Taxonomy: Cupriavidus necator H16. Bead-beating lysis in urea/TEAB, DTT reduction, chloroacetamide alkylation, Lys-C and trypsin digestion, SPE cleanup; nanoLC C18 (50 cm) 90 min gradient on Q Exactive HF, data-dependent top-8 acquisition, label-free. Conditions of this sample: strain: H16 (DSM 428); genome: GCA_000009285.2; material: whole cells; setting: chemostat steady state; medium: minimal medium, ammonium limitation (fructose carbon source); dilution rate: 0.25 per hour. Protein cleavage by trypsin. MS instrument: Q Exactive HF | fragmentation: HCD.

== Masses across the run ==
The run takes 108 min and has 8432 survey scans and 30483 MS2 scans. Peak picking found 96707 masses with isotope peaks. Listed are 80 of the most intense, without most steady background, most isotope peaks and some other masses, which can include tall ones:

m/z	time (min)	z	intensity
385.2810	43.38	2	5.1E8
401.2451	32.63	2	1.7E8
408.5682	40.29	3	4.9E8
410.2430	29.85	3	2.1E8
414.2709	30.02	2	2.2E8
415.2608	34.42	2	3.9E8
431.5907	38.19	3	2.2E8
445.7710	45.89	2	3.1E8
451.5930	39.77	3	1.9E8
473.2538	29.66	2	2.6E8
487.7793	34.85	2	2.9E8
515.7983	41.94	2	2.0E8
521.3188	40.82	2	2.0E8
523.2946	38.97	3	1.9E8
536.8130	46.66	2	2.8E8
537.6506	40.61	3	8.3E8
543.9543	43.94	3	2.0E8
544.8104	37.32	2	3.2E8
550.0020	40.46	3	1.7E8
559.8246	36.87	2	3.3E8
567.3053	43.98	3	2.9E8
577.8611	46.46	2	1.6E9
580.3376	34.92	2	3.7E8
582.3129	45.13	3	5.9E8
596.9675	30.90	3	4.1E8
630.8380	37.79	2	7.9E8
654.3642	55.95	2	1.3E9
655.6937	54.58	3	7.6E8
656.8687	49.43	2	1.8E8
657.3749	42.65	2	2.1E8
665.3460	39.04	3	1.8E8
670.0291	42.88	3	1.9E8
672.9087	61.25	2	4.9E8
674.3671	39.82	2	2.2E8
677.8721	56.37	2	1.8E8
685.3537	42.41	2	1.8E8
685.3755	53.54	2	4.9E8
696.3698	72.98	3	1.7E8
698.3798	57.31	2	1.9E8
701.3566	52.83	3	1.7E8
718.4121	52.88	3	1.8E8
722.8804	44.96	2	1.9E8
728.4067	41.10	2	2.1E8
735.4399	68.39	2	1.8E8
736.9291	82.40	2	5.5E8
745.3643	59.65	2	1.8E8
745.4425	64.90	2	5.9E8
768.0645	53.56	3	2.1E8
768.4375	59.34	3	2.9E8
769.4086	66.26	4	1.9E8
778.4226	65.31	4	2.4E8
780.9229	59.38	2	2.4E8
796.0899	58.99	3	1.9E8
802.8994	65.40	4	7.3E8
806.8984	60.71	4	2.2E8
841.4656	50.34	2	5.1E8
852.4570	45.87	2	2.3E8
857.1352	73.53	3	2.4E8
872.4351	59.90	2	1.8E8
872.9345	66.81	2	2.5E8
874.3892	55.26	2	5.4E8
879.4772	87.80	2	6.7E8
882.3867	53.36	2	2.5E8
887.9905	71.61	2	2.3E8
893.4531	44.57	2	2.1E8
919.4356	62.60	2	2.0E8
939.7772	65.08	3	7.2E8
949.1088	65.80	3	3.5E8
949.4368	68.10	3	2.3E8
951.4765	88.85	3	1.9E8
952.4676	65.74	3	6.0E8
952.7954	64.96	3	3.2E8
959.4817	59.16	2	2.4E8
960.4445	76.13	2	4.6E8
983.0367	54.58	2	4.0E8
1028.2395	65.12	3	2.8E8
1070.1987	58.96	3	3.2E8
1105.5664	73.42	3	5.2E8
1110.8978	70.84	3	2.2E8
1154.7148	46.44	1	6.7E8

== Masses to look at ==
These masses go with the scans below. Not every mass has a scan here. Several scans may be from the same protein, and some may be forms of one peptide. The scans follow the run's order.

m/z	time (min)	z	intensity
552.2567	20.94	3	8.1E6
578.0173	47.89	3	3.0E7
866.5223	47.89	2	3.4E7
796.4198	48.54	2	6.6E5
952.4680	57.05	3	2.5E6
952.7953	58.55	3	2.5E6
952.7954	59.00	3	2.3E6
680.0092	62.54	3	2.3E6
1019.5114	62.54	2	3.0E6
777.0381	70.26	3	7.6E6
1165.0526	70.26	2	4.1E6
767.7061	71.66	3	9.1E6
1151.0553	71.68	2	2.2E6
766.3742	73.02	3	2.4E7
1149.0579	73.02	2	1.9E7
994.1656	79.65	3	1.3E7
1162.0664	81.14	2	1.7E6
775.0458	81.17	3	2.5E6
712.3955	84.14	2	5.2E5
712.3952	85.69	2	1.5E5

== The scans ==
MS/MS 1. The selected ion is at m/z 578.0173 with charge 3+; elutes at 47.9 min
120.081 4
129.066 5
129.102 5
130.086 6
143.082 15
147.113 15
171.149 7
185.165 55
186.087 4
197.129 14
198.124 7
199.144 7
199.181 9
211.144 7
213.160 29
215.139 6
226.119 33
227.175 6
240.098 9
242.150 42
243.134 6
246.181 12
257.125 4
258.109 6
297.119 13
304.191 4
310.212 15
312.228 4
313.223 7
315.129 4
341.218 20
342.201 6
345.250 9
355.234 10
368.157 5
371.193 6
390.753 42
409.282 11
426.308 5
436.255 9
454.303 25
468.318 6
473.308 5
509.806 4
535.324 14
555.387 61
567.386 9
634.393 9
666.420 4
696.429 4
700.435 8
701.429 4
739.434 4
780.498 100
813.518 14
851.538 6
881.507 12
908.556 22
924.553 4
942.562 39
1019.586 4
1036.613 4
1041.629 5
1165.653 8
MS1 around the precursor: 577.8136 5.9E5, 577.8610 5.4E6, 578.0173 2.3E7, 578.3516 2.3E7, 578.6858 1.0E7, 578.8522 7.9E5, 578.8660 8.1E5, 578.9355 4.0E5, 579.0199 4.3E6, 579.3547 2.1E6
Candidate peptides:
  AAVVLIEQGAPQPIVVK [secure, 99%]
Source protein: DUF1488 domain-containing protein (H16_A1365, Q0KBX0)
Annotated peaks: 129.07 int GA, 129.10 y1-H2O+, 130.09 y1-NH3+, 143.08 b2+, 147.11 y1+, 171.15 int VV-CO, 186.09 int QG, 198.12 int PQ-CO, 199.14 int VV, 199.18 int LI-CO, 211.14 int PI, 215.14 int IE-CO, 226.12 int PQ, 227.18 int LI, 240.10 int EQ-H2O, 242.15 b3+, 243.13 int IE, 246.18 y2+, 257.13 int QGA, 258.11 int EQ, 297.12 int EQG-H2O, 310.21 int PIV, 312.23 int VVL, 313.22 a4+, 315.13 int EQG, 341.22 b4+, 345.25 y3+, 371.19 int IEQ, 390.75 y7++, 409.28 int PIVV, 426.31 a5+, 436.26 int PQPI, 454.30 b5+, 535.32 int PQPIV, 555.39 y5+, 567.39 b6+, 634.39 int PQPIVV, 666.42 y6-NH3+, 696.43 b7+, 780.50 y7+, 851.54 y8+, 881.51 b9+, 908.56 y9+, 1019.59 y10-NH3+, 1036.61 y10+, 1165.65 y11+
Likely also present: LVELNLQVVK [z=2] - 213.16 b2+, 342.20 b3+, 473.31 y4+, 700.44 y6+, 813.52 y7+, 942.56 y8+, 1041.63 y9+

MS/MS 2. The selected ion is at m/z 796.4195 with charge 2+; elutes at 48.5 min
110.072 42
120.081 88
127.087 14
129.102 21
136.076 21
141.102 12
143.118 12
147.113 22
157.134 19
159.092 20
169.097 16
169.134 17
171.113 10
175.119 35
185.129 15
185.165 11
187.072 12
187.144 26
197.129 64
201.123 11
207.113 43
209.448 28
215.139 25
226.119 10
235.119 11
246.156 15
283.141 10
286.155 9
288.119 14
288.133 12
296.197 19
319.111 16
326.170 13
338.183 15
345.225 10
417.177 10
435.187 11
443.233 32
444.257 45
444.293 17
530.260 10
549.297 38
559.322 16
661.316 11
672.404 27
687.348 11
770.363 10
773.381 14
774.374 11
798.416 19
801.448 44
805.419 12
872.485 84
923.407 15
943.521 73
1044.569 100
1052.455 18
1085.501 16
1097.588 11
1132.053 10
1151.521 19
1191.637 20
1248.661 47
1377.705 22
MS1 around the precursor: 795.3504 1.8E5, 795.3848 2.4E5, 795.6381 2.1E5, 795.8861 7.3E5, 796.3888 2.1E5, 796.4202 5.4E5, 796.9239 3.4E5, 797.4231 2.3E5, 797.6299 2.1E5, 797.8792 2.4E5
Candidate peptides:
  LTEGFTAAEIDVVAR [secure, 99%]
Source protein: Transcriptional regulator, MarR-family (H16_B1774, Q0K0B8)
Annotated peaks: 120.08 immonium F, 143.12 int VA-CO, 171.11 int VA, 175.12 y1+, 187.07 int EG, 187.14 a2+, 197.13 b2-H2O+, 215.14 b2+, 246.16 y2+, 288.12 int TEG, 326.17 b3-H2O+, 345.23 y3+, 435.19 int TEGF, 444.29 y4+, 530.26 b5-H2O+, 559.32 y5+, 672.40 y6+, 773.38 b8-H2O+, 801.45 y7+, 872.49 y8+, 943.52 y9+, 1044.57 y10+, 1191.64 y11+, 1248.66 y12+, 1377.71 y13+

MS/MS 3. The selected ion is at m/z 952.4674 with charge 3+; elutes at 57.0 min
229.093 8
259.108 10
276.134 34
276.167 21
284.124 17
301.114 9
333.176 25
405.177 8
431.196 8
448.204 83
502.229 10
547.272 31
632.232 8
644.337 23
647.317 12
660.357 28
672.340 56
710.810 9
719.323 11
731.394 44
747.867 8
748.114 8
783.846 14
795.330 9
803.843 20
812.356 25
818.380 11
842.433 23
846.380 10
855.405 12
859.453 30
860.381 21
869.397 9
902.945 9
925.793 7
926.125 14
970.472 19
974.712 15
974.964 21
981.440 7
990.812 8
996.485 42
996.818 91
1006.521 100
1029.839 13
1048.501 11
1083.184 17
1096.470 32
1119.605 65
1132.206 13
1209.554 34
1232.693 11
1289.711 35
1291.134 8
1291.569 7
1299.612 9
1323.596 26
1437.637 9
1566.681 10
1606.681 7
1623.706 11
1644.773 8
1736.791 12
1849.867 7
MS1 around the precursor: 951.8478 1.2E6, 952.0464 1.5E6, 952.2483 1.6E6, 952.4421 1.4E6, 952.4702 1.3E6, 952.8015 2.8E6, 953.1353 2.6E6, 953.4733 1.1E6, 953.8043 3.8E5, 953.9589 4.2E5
Candidate peptides:
  FQEQERYDINNEGLLFQALVN[Deamidated]GEK [secure, 99%]
Source protein: DUF1488 domain-containing protein (H16_A1365, Q0KBX0)
Annotated peaks: 229.09 int NN, 259.11 b2-NH3+, 276.13 b2+, 301.11 int NEG, 333.18 y3+, 405.18 b3+, 448.20 y4+, 547.27 y5+, 660.36 y6+, 710.81 b11-NH3++, 719.32 b11++, 731.39 y7+, 783.85 b12++, 803.84 b13-NH3++, 812.36 b13++, 818.38 b6+, 842.43 y8-NH3+, 859.45 y8+, 860.38 b14-NH3++, 981.44 b7+, 1006.52 y9+, 1096.47 b8+, 1119.61 y10+, 1209.55 b9+, 1232.69 y11+, 1289.71 y12+, 1323.60 b10+, 1437.64 b11+, 1566.68 b12+, 1606.68 b13-NH3+, 1623.71 b13+, 1736.79 b14+, 1849.87 b15+

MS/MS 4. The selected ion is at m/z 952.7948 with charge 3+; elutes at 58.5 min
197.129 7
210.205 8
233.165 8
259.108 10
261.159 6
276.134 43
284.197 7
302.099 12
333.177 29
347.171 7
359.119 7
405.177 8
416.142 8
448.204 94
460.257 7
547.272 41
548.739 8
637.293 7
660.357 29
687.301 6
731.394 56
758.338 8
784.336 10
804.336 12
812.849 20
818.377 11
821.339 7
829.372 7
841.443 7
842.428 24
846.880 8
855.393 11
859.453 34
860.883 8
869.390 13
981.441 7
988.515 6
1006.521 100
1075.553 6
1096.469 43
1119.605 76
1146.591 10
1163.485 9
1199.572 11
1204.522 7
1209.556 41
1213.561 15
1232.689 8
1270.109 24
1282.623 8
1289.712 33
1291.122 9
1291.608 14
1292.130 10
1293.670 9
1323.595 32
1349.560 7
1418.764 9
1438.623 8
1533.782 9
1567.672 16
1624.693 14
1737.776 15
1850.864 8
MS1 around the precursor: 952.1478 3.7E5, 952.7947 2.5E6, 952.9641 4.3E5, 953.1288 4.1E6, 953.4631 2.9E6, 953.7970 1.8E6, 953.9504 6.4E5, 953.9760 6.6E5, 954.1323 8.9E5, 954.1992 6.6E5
Relative to scan 3, this peptide measures about 0.98 Da heavier. Recurring here: scan 3's y5+, y6+, y7+, y8+, y9+, y10+, y11+ and y12+. Moved by the same mass, divided by the ion's charge: scan 3's b11+ to 1438.62, b12+ to 1567.67, b12++ to 784.34, b13+ to 1624.69, b13++ to 812.85.
Candidate peptides:
  FQEQERYDINN[Deamidated]EGLLFQALVN[Deamidated]GEK [secure, 98%]
Source protein: DUF1488 domain-containing protein (H16_A1365, Q0KBX0)
Annotated peaks: 233.17 int LF-CO, 259.11 b2-NH3+, 261.16 int LF, 276.13 b2+, 284.20 int GLL, 302.10 int N[Deamidated]EG, 333.18 y3+, 347.17 int FQA, 359.12 int NN[Deamidated]E, 405.18 b3+, 416.14 int NN[Deamidated]EG, 448.20 y4+, 460.26 int LFQA, 547.27 y5+, 548.74 b8++, 660.36 y6+, 731.39 y7+, 784.34 b12++, 804.34 b13-NH3++, 812.85 b13++, 818.38 b6+, 841.44 y8-H2O+, 842.43 y8-NH3+, 859.45 y8+, 860.88 b14-NH3++, 869.39 b14++, 981.44 b7+, 988.52 y9-H2O+, 1006.52 y9+, 1096.47 b8+, 1119.61 y10+, 1209.56 b9+, 1232.69 y11+, 1289.71 y12+, 1291.12 b22++, 1323.60 b10+, 1418.76 y13+, 1438.62 b11+, 1533.78 y14+, 1567.67 b12+, 1624.69 b13+, 1737.78 b14+, 1850.86 b15+

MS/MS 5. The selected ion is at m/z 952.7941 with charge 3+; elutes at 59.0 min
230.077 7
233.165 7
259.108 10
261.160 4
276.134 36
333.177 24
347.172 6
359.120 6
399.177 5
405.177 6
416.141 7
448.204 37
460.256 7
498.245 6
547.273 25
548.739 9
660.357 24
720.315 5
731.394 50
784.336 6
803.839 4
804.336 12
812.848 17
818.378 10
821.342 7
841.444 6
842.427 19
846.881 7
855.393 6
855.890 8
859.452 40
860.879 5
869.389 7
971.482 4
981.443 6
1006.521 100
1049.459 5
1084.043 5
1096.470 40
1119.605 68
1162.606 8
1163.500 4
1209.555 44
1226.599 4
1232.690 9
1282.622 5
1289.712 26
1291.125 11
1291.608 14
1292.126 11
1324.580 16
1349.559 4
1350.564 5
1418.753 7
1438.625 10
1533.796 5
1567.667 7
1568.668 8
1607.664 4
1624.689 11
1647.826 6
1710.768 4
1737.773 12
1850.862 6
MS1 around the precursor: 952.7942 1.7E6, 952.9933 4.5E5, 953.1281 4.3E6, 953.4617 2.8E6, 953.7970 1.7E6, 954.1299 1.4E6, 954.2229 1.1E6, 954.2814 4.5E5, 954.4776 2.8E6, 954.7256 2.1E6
Same precursor as scan 4. A modification may sit on another residue here, which would move the fragments between the two sites. The peaks in common include scan 4's y6+, y7+, y8+, y9+, y10+, y11+, y12+ and y13+.
Candidate peptides:
  FQEQERYDIN[Deamidated]NEGLLFQALVN[Deamidated]GEK [probable, 95%]
Source protein: DUF1488 domain-containing protein (H16_A1365, Q0KBX0)
Annotated peaks: 230.08 int N[Deamidated]N, 233.17 int LF-CO, 259.11 b2-NH3+, 261.16 int LF, 276.13 b2+, 333.18 y3+, 347.17 int FQA, 359.12 int N[Deamidated]NE, 405.18 b3+, 416.14 int N[Deamidated]NEG, 448.20 y4+, 460.26 int LFQA, 547.27 y5+, 548.74 b8++, 660.36 y6+, 731.39 y7+, 784.34 b12++, 803.84 b13-H2O++, 804.34 b13-NH3++, 812.85 b13++, 818.38 b6+, 841.44 y8-H2O+, 842.43 y8-NH3+, 859.45 y8+, 860.88 b14-NH3++, 869.39 b14++, 981.44 b7+, 1006.52 y9+, 1096.47 b8+, 1119.61 y10+, 1209.56 b9+, 1226.60 y21++, 1232.69 y11+, 1289.71 y12+, 1291.13 b22++, 1324.58 b10+, 1418.75 y13+, 1438.63 b11+, 1567.67 b12+, 1568.67 b12+ isotope, 1607.66 b13-NH3+, 1624.69 b13+, 1647.83 y15+, 1737.77 b14+, 1850.86 b15+

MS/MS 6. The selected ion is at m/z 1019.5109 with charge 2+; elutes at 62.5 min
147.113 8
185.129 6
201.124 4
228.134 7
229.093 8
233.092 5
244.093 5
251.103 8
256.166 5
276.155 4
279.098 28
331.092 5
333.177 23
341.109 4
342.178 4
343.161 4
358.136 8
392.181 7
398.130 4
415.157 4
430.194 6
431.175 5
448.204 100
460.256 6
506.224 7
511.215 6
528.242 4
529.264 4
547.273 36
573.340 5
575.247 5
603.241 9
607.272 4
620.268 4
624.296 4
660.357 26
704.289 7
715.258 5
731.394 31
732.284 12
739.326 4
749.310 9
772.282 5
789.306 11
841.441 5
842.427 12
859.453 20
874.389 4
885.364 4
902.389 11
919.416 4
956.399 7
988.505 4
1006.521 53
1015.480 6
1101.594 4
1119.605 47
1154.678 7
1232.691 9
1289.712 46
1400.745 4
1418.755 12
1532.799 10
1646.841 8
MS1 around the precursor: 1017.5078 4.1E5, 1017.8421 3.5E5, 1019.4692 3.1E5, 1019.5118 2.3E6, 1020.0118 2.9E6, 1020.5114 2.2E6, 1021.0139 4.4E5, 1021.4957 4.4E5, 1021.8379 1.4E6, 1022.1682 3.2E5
Against scan 3, the neutral mass is about 817.37 Da lighter. The peaks in common include that scan's y5+, y6+, y7+, y8+, y9+, y10+, y11+ and y12+. Moved by the same mass: scan 3's b8+ to 279.10 (b2+ here), b9+ to 392.18 (b3+ here), b10+ to 506.22 (b4+ here), b11+ to 620.27 (b5+ here), b12+ to 749.31 (b6+ here).
Candidate peptides:
  YDINNEGLLFQALVN[Deamidated]GEK [secure, 99%]
Source protein: DUF1488 domain-containing protein (H16_A1365, Q0KBX0)
Annotated peaks: 147.11 y1+, 185.13 int AL, 228.13 int IN, 229.09 int NN, 244.09 int NE, 251.10 a2+, 276.16 y2+, 279.10 b2+, 333.18 y3+, 342.18 int INN, 343.16 int DIN, 358.14 int NNE, 392.18 b3+, 415.16 int NNEG, 430.19 y4-H2O+, 431.18 y4-NH3+, 448.20 y4+, 460.26 int LFQA, 506.22 b4+, 529.26 y5-H2O+, 547.27 y5+, 603.24 b5-NH3+, 620.27 b5+, 660.36 y6+, 731.39 y7+, 732.28 b6-NH3+, 749.31 b6+, 789.31 b7-NH3+, 841.44 y8-H2O+, 842.43 y8-NH3+, 859.45 y8+, 902.39 b8-NH3+, 919.42 b8+, 988.51 y9-H2O+, 1006.52 y9+, 1015.48 b9-NH3+, 1101.59 y10-H2O+, 1119.61 y10+, 1232.69 y11+, 1289.71 y12+, 1400.75 y13-H2O+, 1418.76 y13+, 1532.80 y14+, 1646.84 y15+

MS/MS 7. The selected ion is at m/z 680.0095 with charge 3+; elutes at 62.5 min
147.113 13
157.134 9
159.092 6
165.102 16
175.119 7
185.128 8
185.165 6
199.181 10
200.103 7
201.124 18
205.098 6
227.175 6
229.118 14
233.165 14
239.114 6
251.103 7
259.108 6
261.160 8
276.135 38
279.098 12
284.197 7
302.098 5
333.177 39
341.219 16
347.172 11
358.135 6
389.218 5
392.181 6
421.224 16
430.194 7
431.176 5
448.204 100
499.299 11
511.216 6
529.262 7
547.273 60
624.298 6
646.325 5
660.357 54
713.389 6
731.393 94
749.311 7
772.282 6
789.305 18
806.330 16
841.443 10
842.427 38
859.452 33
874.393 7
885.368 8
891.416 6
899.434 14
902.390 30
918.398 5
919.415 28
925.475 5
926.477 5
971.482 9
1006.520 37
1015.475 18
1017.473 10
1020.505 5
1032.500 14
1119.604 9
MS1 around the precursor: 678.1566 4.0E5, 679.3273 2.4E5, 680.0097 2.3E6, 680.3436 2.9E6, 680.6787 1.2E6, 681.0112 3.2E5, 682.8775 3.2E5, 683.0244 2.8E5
Same neutral mass as scan 6, at another charge and at about the same time. Recurring here: scan 6's y3+, y4+, y5+, y6+, y7+, y8+, y9+ and y10+.
Candidate peptides:
  YDINNEGLLFQALVN[Deamidated]GEK [secure, 99%]
Source protein: DUF1488 domain-containing protein (H16_A1365, Q0KBX0)
Annotated peaks: 147.11 y1+, 157.13 int AL-CO, 185.13 int AL, 199.18 int LL-CO, 200.10 int QA, 201.12 int DI-CO, 227.18 int LL, 229.12 int DI, 233.17 int LF-CO, 251.10 a2+, 261.16 int LF, 276.14 int FQ, 279.10 b2+, 284.20 int GLL, 302.10 int N[Deamidated]GE, 333.18 y3+, 347.17 int FQA, 358.14 int NNE, 389.22 int LFQ, 392.18 b3+, 421.22 y8-H2O++, 430.19 y4-H2O+, 431.18 y4-NH3+, 448.20 y4+, 529.26 y5-H2O+, 547.27 y5+, 660.36 y6+, 713.39 y7-H2O+, 731.39 y7+, 749.31 b6+, 789.31 b7-NH3+, 806.33 b7+, 841.44 y8-H2O+, 842.43 y8-NH3+, 859.45 y8+, 891.42 a8+, 902.39 b8-NH3+, 919.42 b8+, 1006.52 y9+, 1015.48 b9-NH3+, 1032.50 b9+, 1119.60 y10+

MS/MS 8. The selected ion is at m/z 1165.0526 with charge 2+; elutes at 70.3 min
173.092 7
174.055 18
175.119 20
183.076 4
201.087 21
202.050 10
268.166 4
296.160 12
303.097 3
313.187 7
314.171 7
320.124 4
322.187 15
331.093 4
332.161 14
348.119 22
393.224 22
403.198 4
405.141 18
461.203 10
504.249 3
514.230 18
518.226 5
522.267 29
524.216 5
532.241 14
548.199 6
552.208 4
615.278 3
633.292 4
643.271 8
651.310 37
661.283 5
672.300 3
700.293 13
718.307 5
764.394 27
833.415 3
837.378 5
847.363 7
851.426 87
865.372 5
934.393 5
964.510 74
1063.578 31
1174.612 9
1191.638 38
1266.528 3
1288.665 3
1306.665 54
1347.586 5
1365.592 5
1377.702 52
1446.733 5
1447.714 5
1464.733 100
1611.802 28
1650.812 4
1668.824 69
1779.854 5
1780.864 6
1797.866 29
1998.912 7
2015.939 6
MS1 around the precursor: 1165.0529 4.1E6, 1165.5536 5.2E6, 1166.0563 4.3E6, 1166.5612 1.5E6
Candidate peptides:
  EALW[Dioxidation]EGFSADQVLSLEEAFR [probable, 90%]
Source protein: DUF1488 domain-containing protein (H16_A1365, Q0KBX0)
Annotated peaks: 173.09 a2+, 175.12 y1+, 183.08 b2-H2O+, 201.09 b2+, 296.16 b3-H2O+, 314.17 b3+, 320.12 int W[Dioxidation]E-CO, 322.19 y2+, 332.16 int LW[Dioxidation], 348.12 int W[Dioxidation]E, 393.22 y3+, 403.20 int ALW[Dioxidation], 405.14 int W[Dioxidation]EG, 461.20 int LW[Dioxidation]E, 504.25 a4+, 514.23 b4-H2O+, 518.23 int LW[Dioxidation]EG, 522.27 y4+, 532.24 b4+, 552.21 int W[Dioxidation]EGF, 633.29 a5+, 643.27 b5-H2O+, 651.31 y5+, 661.28 b5+, 700.29 b6-H2O+, 718.31 b6+, 764.39 y6+, 833.42 y7-H2O+, 837.38 a7+, 847.36 b7-H2O+, 851.43 y7+, 865.37 b7+, 934.39 b8-H2O+, 964.51 y8+, 1063.58 y9+, 1174.61 y10-NH3+, 1191.64 y10+, 1266.53 b11+, 1288.67 y11-H2O+, 1306.67 y11+, 1347.59 b12-H2O+, 1365.59 b12+, 1377.70 y12+, 1446.73 y13-H2O+, 1447.71 y13-NH3+, 1464.73 y13+, 1611.80 y14+, 1650.81 y15-H2O+, 1668.82 y15+, 1779.85 y16-H2O+, 1780.86 y16-H2O+ isotope, 1797.87 y16+, 1998.91 y17-NH3+, 2015.94 y17+

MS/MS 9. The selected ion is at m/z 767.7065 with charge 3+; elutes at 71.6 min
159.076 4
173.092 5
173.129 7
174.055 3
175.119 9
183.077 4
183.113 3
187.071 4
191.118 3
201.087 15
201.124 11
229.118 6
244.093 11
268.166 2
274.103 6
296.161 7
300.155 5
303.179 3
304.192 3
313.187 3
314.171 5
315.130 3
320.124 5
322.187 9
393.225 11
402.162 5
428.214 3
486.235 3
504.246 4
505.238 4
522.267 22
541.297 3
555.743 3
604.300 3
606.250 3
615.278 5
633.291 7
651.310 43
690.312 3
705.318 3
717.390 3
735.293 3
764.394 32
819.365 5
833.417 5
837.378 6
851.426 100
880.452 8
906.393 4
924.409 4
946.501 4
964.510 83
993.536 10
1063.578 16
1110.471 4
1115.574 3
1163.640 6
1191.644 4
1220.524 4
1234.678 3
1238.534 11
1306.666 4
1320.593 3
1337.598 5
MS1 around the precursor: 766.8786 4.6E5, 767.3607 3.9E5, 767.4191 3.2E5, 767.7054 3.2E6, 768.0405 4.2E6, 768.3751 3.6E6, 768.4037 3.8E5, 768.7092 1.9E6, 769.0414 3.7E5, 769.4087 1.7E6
Compared with scan 8, the neutral mass is about 27.99 Da lighter. Recurring here: that scan's y4+, y5+, y6+, y7+, y8+, y9+, y10+ and y11+. Moved by the same mass: scan 8's b4+ to 504.25, b5+ to 633.29, b6+ to 690.31, b7+ to 837.38, b11+ to 1238.53.
Candidate peptides:
  EALW[Trp->Kynurenin]EGFSADQVLSLEEAFR [probable, 90%]
Source protein: DUF1488 domain-containing protein (H16_A1365, Q0KBX0)
Annotated peaks: 159.08 int SA, 173.09 a2+, 173.13 int LS-CO, 175.12 y1+, 183.08 b2-H2O+, 183.11 int LS-H2O, 187.07 int EG, 201.09 b2+, 201.12 int LS, 244.09 int DQ, 274.10 int SAD, 296.16 b3-H2O+, 314.17 b3+, 315.13 int ADQ, 320.12 int W[Trp->Kynurenin]E, 322.19 y2+, 393.23 y3+, 402.16 int SADQ, 486.24 b4-H2O+, 504.25 b4+, 505.24 y4-NH3+, 522.27 y4+, 615.28 b5-H2O+, 633.29 b5+, 651.31 y5+, 690.31 b6+, 764.39 y6+, 819.37 b7-H2O+, 833.42 y7-H2O+, 837.38 b7+, 851.43 y7+, 906.39 b8-H2O+, 924.41 b8+, 946.50 y8-H2O+, 964.51 y8+, 1063.58 y9+, 1110.47 b10+, 1191.64 y10+, 1220.52 b11-H2O+, 1238.53 b11+, 1306.67 y11+, 1337.60 b12+

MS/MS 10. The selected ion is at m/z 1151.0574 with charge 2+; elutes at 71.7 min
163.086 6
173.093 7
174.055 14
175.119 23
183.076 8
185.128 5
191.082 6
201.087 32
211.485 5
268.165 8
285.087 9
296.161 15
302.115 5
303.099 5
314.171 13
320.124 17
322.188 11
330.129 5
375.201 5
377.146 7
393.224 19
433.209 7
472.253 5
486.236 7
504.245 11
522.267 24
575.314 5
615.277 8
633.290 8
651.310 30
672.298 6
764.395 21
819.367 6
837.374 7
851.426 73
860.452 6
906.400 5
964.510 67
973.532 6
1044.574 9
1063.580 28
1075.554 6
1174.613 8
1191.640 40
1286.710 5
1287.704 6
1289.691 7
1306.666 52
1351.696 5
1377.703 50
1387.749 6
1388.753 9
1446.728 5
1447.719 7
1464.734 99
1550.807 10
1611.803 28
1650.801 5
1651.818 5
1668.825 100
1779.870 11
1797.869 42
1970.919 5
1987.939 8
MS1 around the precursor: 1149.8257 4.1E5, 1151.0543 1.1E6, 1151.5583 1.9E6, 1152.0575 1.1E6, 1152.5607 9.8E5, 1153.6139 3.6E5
Same neutral mass as scan 9, at another charge and at about the same time. Shared peaks include scan 9's y4+, y5+, y6+, y7+, y8+, y9+, y10+ and y11+.
Candidate peptides:
  EALW[Trp->Kynurenin]EGFSADQVLSLEEAFR [probable, 90%]
Source protein: DUF1488 domain-containing protein (H16_A1365, Q0KBX0)
Annotated peaks: 173.09 a2+, 175.12 y1+, 183.08 b2-H2O+, 185.13 int AL, 201.09 b2+, 296.16 b3-H2O+, 302.12 int W[Trp->Kynurenin]E-H2O, 314.17 b3+, 320.12 int W[Trp->Kynurenin]E, 322.19 y2+, 330.13 int EEA, 375.20 int ALW[Trp->Kynurenin], 377.15 int W[Trp->Kynurenin]EG, 393.22 y3+, 433.21 int LW[Trp->Kynurenin]E, 486.24 b4-H2O+, 504.25 b4+, 522.27 y4+, 615.28 b5-H2O+, 633.29 b5+, 651.31 y5+, 672.30 b6-H2O+, 764.40 y6+, 819.37 b7-H2O+, 837.37 b7+, 851.43 y7+, 906.40 b8-H2O+, 964.51 y8+, 1063.58 y9+, 1174.61 y10-NH3+, 1191.64 y10+, 1306.67 y11+, 1377.70 y12+, 1446.73 y13-H2O+, 1447.72 y13-NH3+, 1464.73 y13+, 1611.80 y14+, 1650.80 b15+, 1651.82 b15+ isotope, 1668.83 y15+, 1797.87 y16+, 1970.92 y17-NH3+, 1987.94 y17+

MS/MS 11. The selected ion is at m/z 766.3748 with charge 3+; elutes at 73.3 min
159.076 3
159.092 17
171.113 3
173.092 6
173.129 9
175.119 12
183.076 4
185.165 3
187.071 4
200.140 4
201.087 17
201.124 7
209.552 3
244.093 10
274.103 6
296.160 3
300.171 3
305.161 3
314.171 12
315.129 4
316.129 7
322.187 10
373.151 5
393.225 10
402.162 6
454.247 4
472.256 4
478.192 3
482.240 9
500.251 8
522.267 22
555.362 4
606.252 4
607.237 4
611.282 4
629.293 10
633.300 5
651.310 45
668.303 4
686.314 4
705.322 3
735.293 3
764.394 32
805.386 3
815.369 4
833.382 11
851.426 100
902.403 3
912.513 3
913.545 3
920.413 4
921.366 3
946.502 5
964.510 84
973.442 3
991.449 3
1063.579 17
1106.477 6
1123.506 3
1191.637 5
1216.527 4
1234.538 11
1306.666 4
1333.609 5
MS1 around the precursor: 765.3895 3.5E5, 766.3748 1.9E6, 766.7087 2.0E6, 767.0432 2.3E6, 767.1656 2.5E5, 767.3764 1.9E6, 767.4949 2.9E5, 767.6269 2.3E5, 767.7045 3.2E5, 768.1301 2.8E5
Relative to scan 9, the neutral mass is about 4.00 Da lighter. Shared peaks include that scan's y4+, y5+, y6+, y7+, y8+, y9+, y10+ and y11+. Shifted by that mass: that scan's b4+ to 500.25, b5+ to 629.29, b6+ to 686.31, b7+ to 833.38, b8+ to 920.41.
Candidate peptides:
  EALWEGFSADQVLSLEEAFR [secure, 99%]
Source protein: DUF1488 domain-containing protein (H16_A1365, Q0KBX0)
Annotated peaks: 159.08 int SA, 159.09 immonium W, 173.09 a2+, 173.13 int LS-CO, 175.12 y1+, 183.08 b2-H2O+, 187.07 int EG, 201.09 b2+, 201.12 int LS, 244.09 int DQ, 274.10 int SAD, 296.16 b3-H2O+, 300.17 int LW, 305.16 y2-NH3+, 314.17 b3+, 315.13 int ADQ, 316.13 int WE, 322.19 y2+, 373.15 int WEG, 393.23 y3+, 402.16 int SADQ, 472.26 a4+, 482.24 b4-H2O+, 500.25 b4+, 522.27 y4+, 611.28 b5-H2O+, 629.29 b5+, 633.30 y5-H2O+, 651.31 y5+, 668.30 b6-H2O+, 686.31 b6+, 764.39 y6+, 805.39 a7+, 815.37 b7-H2O+, 833.38 b7+, 851.43 y7+, 902.40 b8-H2O+, 920.41 b8+, 946.50 y8-H2O+, 964.51 y8+, 973.44 b9-H2O+, 991.45 b9+, 1063.58 y9+, 1106.48 b10+, 1191.64 y10+, 1216.53 b11-H2O+, 1234.54 b11+, 1306.67 y11+, 1333.61 b12+

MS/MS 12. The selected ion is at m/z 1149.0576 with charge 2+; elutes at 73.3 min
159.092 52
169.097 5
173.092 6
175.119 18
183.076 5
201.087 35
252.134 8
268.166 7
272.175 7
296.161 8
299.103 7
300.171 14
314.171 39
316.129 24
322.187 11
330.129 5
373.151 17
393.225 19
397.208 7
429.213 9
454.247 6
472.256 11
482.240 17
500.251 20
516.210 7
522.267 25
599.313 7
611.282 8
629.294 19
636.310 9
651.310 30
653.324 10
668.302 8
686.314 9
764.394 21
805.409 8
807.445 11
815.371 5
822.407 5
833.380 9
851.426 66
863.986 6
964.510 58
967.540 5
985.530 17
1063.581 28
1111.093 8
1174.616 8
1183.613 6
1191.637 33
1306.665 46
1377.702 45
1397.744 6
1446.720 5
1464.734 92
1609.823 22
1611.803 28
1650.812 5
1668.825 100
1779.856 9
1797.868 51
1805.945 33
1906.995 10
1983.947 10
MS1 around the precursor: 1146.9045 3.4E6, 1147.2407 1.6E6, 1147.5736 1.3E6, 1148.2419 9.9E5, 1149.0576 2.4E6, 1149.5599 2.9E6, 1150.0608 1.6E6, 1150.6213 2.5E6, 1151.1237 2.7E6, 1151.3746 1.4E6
Same neutral mass as scan 11, at another charge and at about the same time. The peaks in common include that scan's y4+, y5+, y6+, y7+, y8+, y9+, y10+ and y11+.
Candidate peptides:
  EALWEGFSADQVLSLEEAFR [secure, 99%]
Source protein: DUF1488 domain-containing protein (H16_A1365, Q0KBX0)
Annotated peaks: 159.09 immonium W, 173.09 a2+, 175.12 y1+, 183.08 b2-H2O+, 201.09 b2+, 272.18 int LW-CO, 296.16 b3-H2O+, 300.17 int LW, 314.17 b3+, 316.13 int WE, 322.19 y2+, 330.13 int EEA, 373.15 int WEG, 393.23 y3+, 429.21 int LWE, 472.26 a4+, 482.24 b4-H2O+, 500.25 b4+, 522.27 y4+, 611.28 b5-H2O+, 629.29 b5+, 651.31 y5+, 668.30 b6-H2O+, 686.31 b6+, 764.39 y6+, 815.37 b7-H2O+, 833.38 b7+, 851.43 y7+, 964.51 y8+, 1063.58 y9+, 1174.62 y10-NH3+, 1191.64 y10+, 1306.67 y11+, 1377.70 y12+, 1446.72 y13-H2O+, 1464.73 y13+, 1611.80 y14+, 1650.81 y15-H2O+, 1668.83 y15+, 1779.86 y16-H2O+, 1797.87 y16+, 1983.95 y17+

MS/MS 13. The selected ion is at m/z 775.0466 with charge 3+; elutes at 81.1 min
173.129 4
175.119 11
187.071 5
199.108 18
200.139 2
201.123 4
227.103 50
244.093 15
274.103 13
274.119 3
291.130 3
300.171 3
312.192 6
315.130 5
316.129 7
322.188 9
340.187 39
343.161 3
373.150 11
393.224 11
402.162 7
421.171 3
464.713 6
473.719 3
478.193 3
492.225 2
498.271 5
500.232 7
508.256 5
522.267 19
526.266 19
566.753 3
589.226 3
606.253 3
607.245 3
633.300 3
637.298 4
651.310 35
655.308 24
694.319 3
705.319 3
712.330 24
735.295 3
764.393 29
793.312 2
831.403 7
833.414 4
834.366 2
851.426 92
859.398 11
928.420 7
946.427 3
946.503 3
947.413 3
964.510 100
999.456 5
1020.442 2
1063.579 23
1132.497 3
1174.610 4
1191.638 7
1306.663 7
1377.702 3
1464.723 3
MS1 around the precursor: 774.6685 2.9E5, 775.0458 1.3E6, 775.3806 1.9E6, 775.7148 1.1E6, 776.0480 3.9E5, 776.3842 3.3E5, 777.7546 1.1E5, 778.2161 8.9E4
Compared with scan 11, the neutral mass is about 26.02 Da heavier. Shared peaks include that scan's y4+, y5+, y6+, y7+, y8+, y9+, y10+ and y11+. Moved by the same mass: scan 11's b2+ to 227.10, b3+ to 340.19, b4+ to 526.27, b5+ to 655.31, b6+ to 712.33.
Candidate peptides:
  [Delta:H(2)C(2)]-EALWEGFSADQVLSLEEAFR [probable, 90%]
Source protein: DUF1488 domain-containing protein (H16_A1365, Q0KBX0)
Annotated peaks: 173.13 int LS-CO, 175.12 y1+, 187.07 int EG, 199.11 a2+, 201.12 int LS, 227.10 b2+, 244.09 int DQ, 274.10 int SAD, 300.17 int LW, 312.19 a3+, 315.13 int ADQ, 316.13 int WE, 322.19 y2+, 340.19 b3+, 343.16 int DQV, 373.15 int WEG, 393.22 y3+, 402.16 int SADQ, 421.17 int EGFS, 498.27 a4+, 508.26 b4-H2O+, 522.27 y4+, 526.27 b4+, 633.30 y5-H2O+, 637.30 b5-H2O+, 651.31 y5+, 655.31 b5+, 694.32 b6-H2O+, 712.33 b6+, 764.39 y6+, 831.40 a7+, 833.41 y7-H2O+, 851.43 y7+, 859.40 b7+, 928.42 b8-H2O+, 946.43 b8+, 946.50 y8-H2O+, 964.51 y8+, 999.46 b9-H2O+, 1063.58 y9+, 1132.50 b10+, 1174.61 y10-NH3+, 1191.64 y10+, 1306.66 y11+, 1377.70 y12+, 1464.72 y13+

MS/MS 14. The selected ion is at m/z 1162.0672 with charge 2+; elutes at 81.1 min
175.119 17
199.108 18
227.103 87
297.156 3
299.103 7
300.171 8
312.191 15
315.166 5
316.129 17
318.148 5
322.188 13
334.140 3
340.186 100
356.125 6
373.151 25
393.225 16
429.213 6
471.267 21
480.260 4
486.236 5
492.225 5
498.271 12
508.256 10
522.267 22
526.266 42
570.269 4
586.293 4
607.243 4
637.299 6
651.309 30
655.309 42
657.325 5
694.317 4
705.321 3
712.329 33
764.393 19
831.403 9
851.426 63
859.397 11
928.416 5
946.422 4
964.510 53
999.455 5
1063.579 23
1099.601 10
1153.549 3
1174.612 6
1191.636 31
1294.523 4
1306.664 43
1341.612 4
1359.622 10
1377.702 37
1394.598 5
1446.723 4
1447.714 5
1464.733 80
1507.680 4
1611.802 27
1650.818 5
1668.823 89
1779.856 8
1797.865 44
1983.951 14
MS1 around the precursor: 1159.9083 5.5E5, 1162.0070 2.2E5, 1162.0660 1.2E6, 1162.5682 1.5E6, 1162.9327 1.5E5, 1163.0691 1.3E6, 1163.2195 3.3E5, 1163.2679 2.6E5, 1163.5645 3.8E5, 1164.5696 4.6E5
Same neutral mass as scan 13, at another charge and at about the same time. Recurring here: that scan's y6+, y7+, y8+, y9+, y10+, y11+, y12+ and y13+.
Candidate peptides:
  [Delta:H(2)C(2)]-EALWEGFSADQVLSLEEAFR [probable, 90%]
Source protein: DUF1488 domain-containing protein (H16_A1365, Q0KBX0)
Annotated peaks: 175.12 y1+, 199.11 a2+, 227.10 b2+, 300.17 int LW, 312.19 a3+, 316.13 int WE, 322.19 y2+, 334.14 int EGF, 340.19 b3+, 373.15 int WEG, 393.23 y3+, 429.21 int LWE, 486.24 int LWEG, 498.27 a4+, 508.26 b4-H2O+, 522.27 y4+, 526.27 b4+, 637.30 b5-H2O+, 651.31 y5+, 655.31 b5+, 694.32 b6-H2O+, 712.33 b6+, 764.39 y6+, 831.40 a7+, 851.43 y7+, 859.40 b7+, 928.42 b8-H2O+, 946.42 b8+, 964.51 y8+, 999.46 b9-H2O+, 1063.58 y9+, 1153.55 parent-NH3++, 1174.61 y10-NH3+, 1191.64 y10+, 1306.66 y11+, 1341.61 b12-H2O+, 1359.62 b12+, 1377.70 y12+, 1446.72 y13-H2O+, 1447.71 y13-NH3+, 1464.73 y13+, 1611.80 y14+, 1650.82 y15-H2O+, 1668.82 y15+, 1779.86 y16-H2O+, 1797.87 y16+, 1983.95 y17+

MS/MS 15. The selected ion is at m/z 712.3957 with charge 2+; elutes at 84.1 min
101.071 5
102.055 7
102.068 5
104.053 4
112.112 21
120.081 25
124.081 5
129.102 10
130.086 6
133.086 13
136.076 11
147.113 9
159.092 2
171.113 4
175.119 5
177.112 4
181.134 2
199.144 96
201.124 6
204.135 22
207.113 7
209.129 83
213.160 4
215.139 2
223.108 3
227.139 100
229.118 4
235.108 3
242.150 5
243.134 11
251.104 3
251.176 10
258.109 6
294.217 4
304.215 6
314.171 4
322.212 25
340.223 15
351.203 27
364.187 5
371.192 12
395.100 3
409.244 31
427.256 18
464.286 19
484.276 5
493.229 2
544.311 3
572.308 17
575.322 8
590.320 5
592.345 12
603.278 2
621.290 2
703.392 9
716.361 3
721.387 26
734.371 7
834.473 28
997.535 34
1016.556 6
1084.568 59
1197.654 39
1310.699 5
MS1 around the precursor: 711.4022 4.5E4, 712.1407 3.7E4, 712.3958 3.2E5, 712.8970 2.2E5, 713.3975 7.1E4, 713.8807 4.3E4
Candidate peptides:
  [Delta:H(2)C(2)]-ISLSYLEQLFGK [favoured, 75%]
Source protein: Fe-S cluster assembly transcriptional regulator IscR (iscR, Q0KCH3), if the peptide is right
Annotated peaks: 101.07 immonium Q, 102.06 immonium E, 112.11 a1+, 120.08 immonium F, 129.10 y1-H2O+, 130.09 y1-NH3+, 136.08 immonium Y, 147.11 y1+, 199.14 a2+, 201.12 int SL, 204.14 y2+, 209.13 b2-H2O+, 215.14 int LE-CO, 223.11 int SY-CO, 227.14 b2+, 242.15 int QL, 243.13 int LE, 251.10 int SY, 258.11 int EQ, 322.21 b3-H2O+, 340.22 b3+, 351.20 y3+, 364.19 int LSY, 371.19 int LEQ, 409.24 b4-H2O+, 427.26 b4+, 464.29 y4+, 484.28 int LEQL, 493.23 int SYLE, 572.31 b5-H2O+, 575.32 y5-NH3+, 590.32 b5+, 592.35 y5+, 721.39 y6+, 834.47 y7+, 997.54 y8+, 1084.57 y9+, 1197.65 y10+

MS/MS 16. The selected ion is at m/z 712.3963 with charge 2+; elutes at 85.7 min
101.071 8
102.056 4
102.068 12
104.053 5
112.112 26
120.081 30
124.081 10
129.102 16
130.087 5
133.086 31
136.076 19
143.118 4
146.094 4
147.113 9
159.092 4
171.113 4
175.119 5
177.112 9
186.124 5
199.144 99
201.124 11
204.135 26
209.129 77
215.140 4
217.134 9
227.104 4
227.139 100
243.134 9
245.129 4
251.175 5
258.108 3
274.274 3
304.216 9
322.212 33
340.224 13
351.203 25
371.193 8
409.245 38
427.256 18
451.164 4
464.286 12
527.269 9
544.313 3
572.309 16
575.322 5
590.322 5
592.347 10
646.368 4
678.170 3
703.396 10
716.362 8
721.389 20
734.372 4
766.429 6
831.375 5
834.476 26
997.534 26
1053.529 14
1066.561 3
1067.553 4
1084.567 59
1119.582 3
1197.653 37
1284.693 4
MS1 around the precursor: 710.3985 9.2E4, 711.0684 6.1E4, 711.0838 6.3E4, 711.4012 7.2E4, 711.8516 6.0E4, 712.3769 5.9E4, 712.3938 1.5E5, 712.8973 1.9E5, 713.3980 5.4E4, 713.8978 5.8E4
Candidate peptides:
  [Delta:H(2)C(2)]-ISLSYLEQLFGK [probable, 90%]
Source protein: Fe-S cluster assembly transcriptional regulator IscR (iscR, Q0KCH3)
Annotated peaks: 101.07 immonium Q, 102.06 immonium E, 112.11 a1+, 120.08 immonium F, 129.10 y1-H2O+, 130.09 y1-NH3+, 136.08 immonium Y, 147.11 y1+, 186.12 y2-H2O+, 199.14 a2+, 201.12 int SL, 204.14 y2+, 209.13 b2-H2O+, 215.14 int LE-CO, 227.14 b2+, 243.13 int LE, 258.11 int EQ, 322.21 b3-H2O+, 340.22 b3+, 351.20 y3+, 371.19 int LEQ, 409.25 b4-H2O+, 427.26 b4+, 464.29 y4+, 572.31 b5-H2O+, 575.32 y5-NH3+, 590.32 b5+, 592.35 y5+, 721.39 y6+, 834.48 y7+, 997.53 y8+, 1066.56 y9-H2O+, 1084.57 y9+, 1197.65 y10+, 1284.69 y11+

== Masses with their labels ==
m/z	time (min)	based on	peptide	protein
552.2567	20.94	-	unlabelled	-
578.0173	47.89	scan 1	AAVVLIEQGAPQPIVVK	DUF1488 domain-containing protein (Q0KBX0)
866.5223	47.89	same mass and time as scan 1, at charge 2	AAVVLIEQGAPQPIVVK	DUF1488 domain-containing protein (Q0KBX0)
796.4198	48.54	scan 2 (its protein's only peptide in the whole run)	LTEGFTAAEIDVVAR	Transcriptional regulator, MarR-family (Q0K0B8) (rests on one peptide)
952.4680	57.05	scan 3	FQEQERYDINNEGLLFQALVN[Deamidated]GEK	DUF1488 domain-containing protein (Q0KBX0)
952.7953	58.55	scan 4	FQEQERYDINN[Deamidated]EGLLFQALVN[Deamidated]GEK	DUF1488 domain-containing protein (Q0KBX0)
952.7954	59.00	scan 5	FQEQERYDIN[Deamidated]NEGLLFQALVN[Deamidated]GEK	DUF1488 domain-containing protein (Q0KBX0)
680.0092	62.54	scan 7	YDINNEGLLFQALVN[Deamidated]GEK	DUF1488 domain-containing protein (Q0KBX0)
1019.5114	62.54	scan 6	YDINNEGLLFQALVN[Deamidated]GEK	DUF1488 domain-containing protein (Q0KBX0)
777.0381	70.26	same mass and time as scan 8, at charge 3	EALW[Dioxidation]EGFSADQVLSLEEAFR	DUF1488 domain-containing protein (Q0KBX0)
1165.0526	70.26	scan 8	EALW[Dioxidation]EGFSADQVLSLEEAFR	DUF1488 domain-containing protein (Q0KBX0)
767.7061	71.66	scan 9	EALW[Trp->Kynurenin]EGFSADQVLSLEEAFR	DUF1488 domain-containing protein (Q0KBX0)
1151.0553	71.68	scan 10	EALW[Trp->Kynurenin]EGFSADQVLSLEEAFR	DUF1488 domain-containing protein (Q0KBX0)
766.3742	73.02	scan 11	EALWEGFSADQVLSLEEAFR	DUF1488 domain-containing protein (Q0KBX0)
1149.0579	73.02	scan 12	EALWEGFSADQVLSLEEAFR	DUF1488 domain-containing protein (Q0KBX0)
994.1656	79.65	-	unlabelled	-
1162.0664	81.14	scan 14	[Delta:H(2)C(2)]-EALWEGFSADQVLSLEEAFR	DUF1488 domain-containing protein (Q0KBX0)
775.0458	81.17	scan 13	[Delta:H(2)C(2)]-EALWEGFSADQVLSLEEAFR	DUF1488 domain-containing protein (Q0KBX0)
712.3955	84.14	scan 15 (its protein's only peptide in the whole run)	[Delta:H(2)C(2)]-ISLSYLEQLFGK (uncertain)	iscR, if the peptide is right (rests on one peptide)
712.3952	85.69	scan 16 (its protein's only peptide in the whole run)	[Delta:H(2)C(2)]-ISLSYLEQLFGK	iscR (rests on one peptide)

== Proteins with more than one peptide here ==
- Scans 1, 3, 4, 5, 6, 7, 8, 9, 10, 11, 12, 13 and 14: 4 peptides of DUF1488 domain-containing protein (H16_A1365, Q0KBX0). These scans cover residues 5-28, 36-55 and 64-80 of its 87 residues.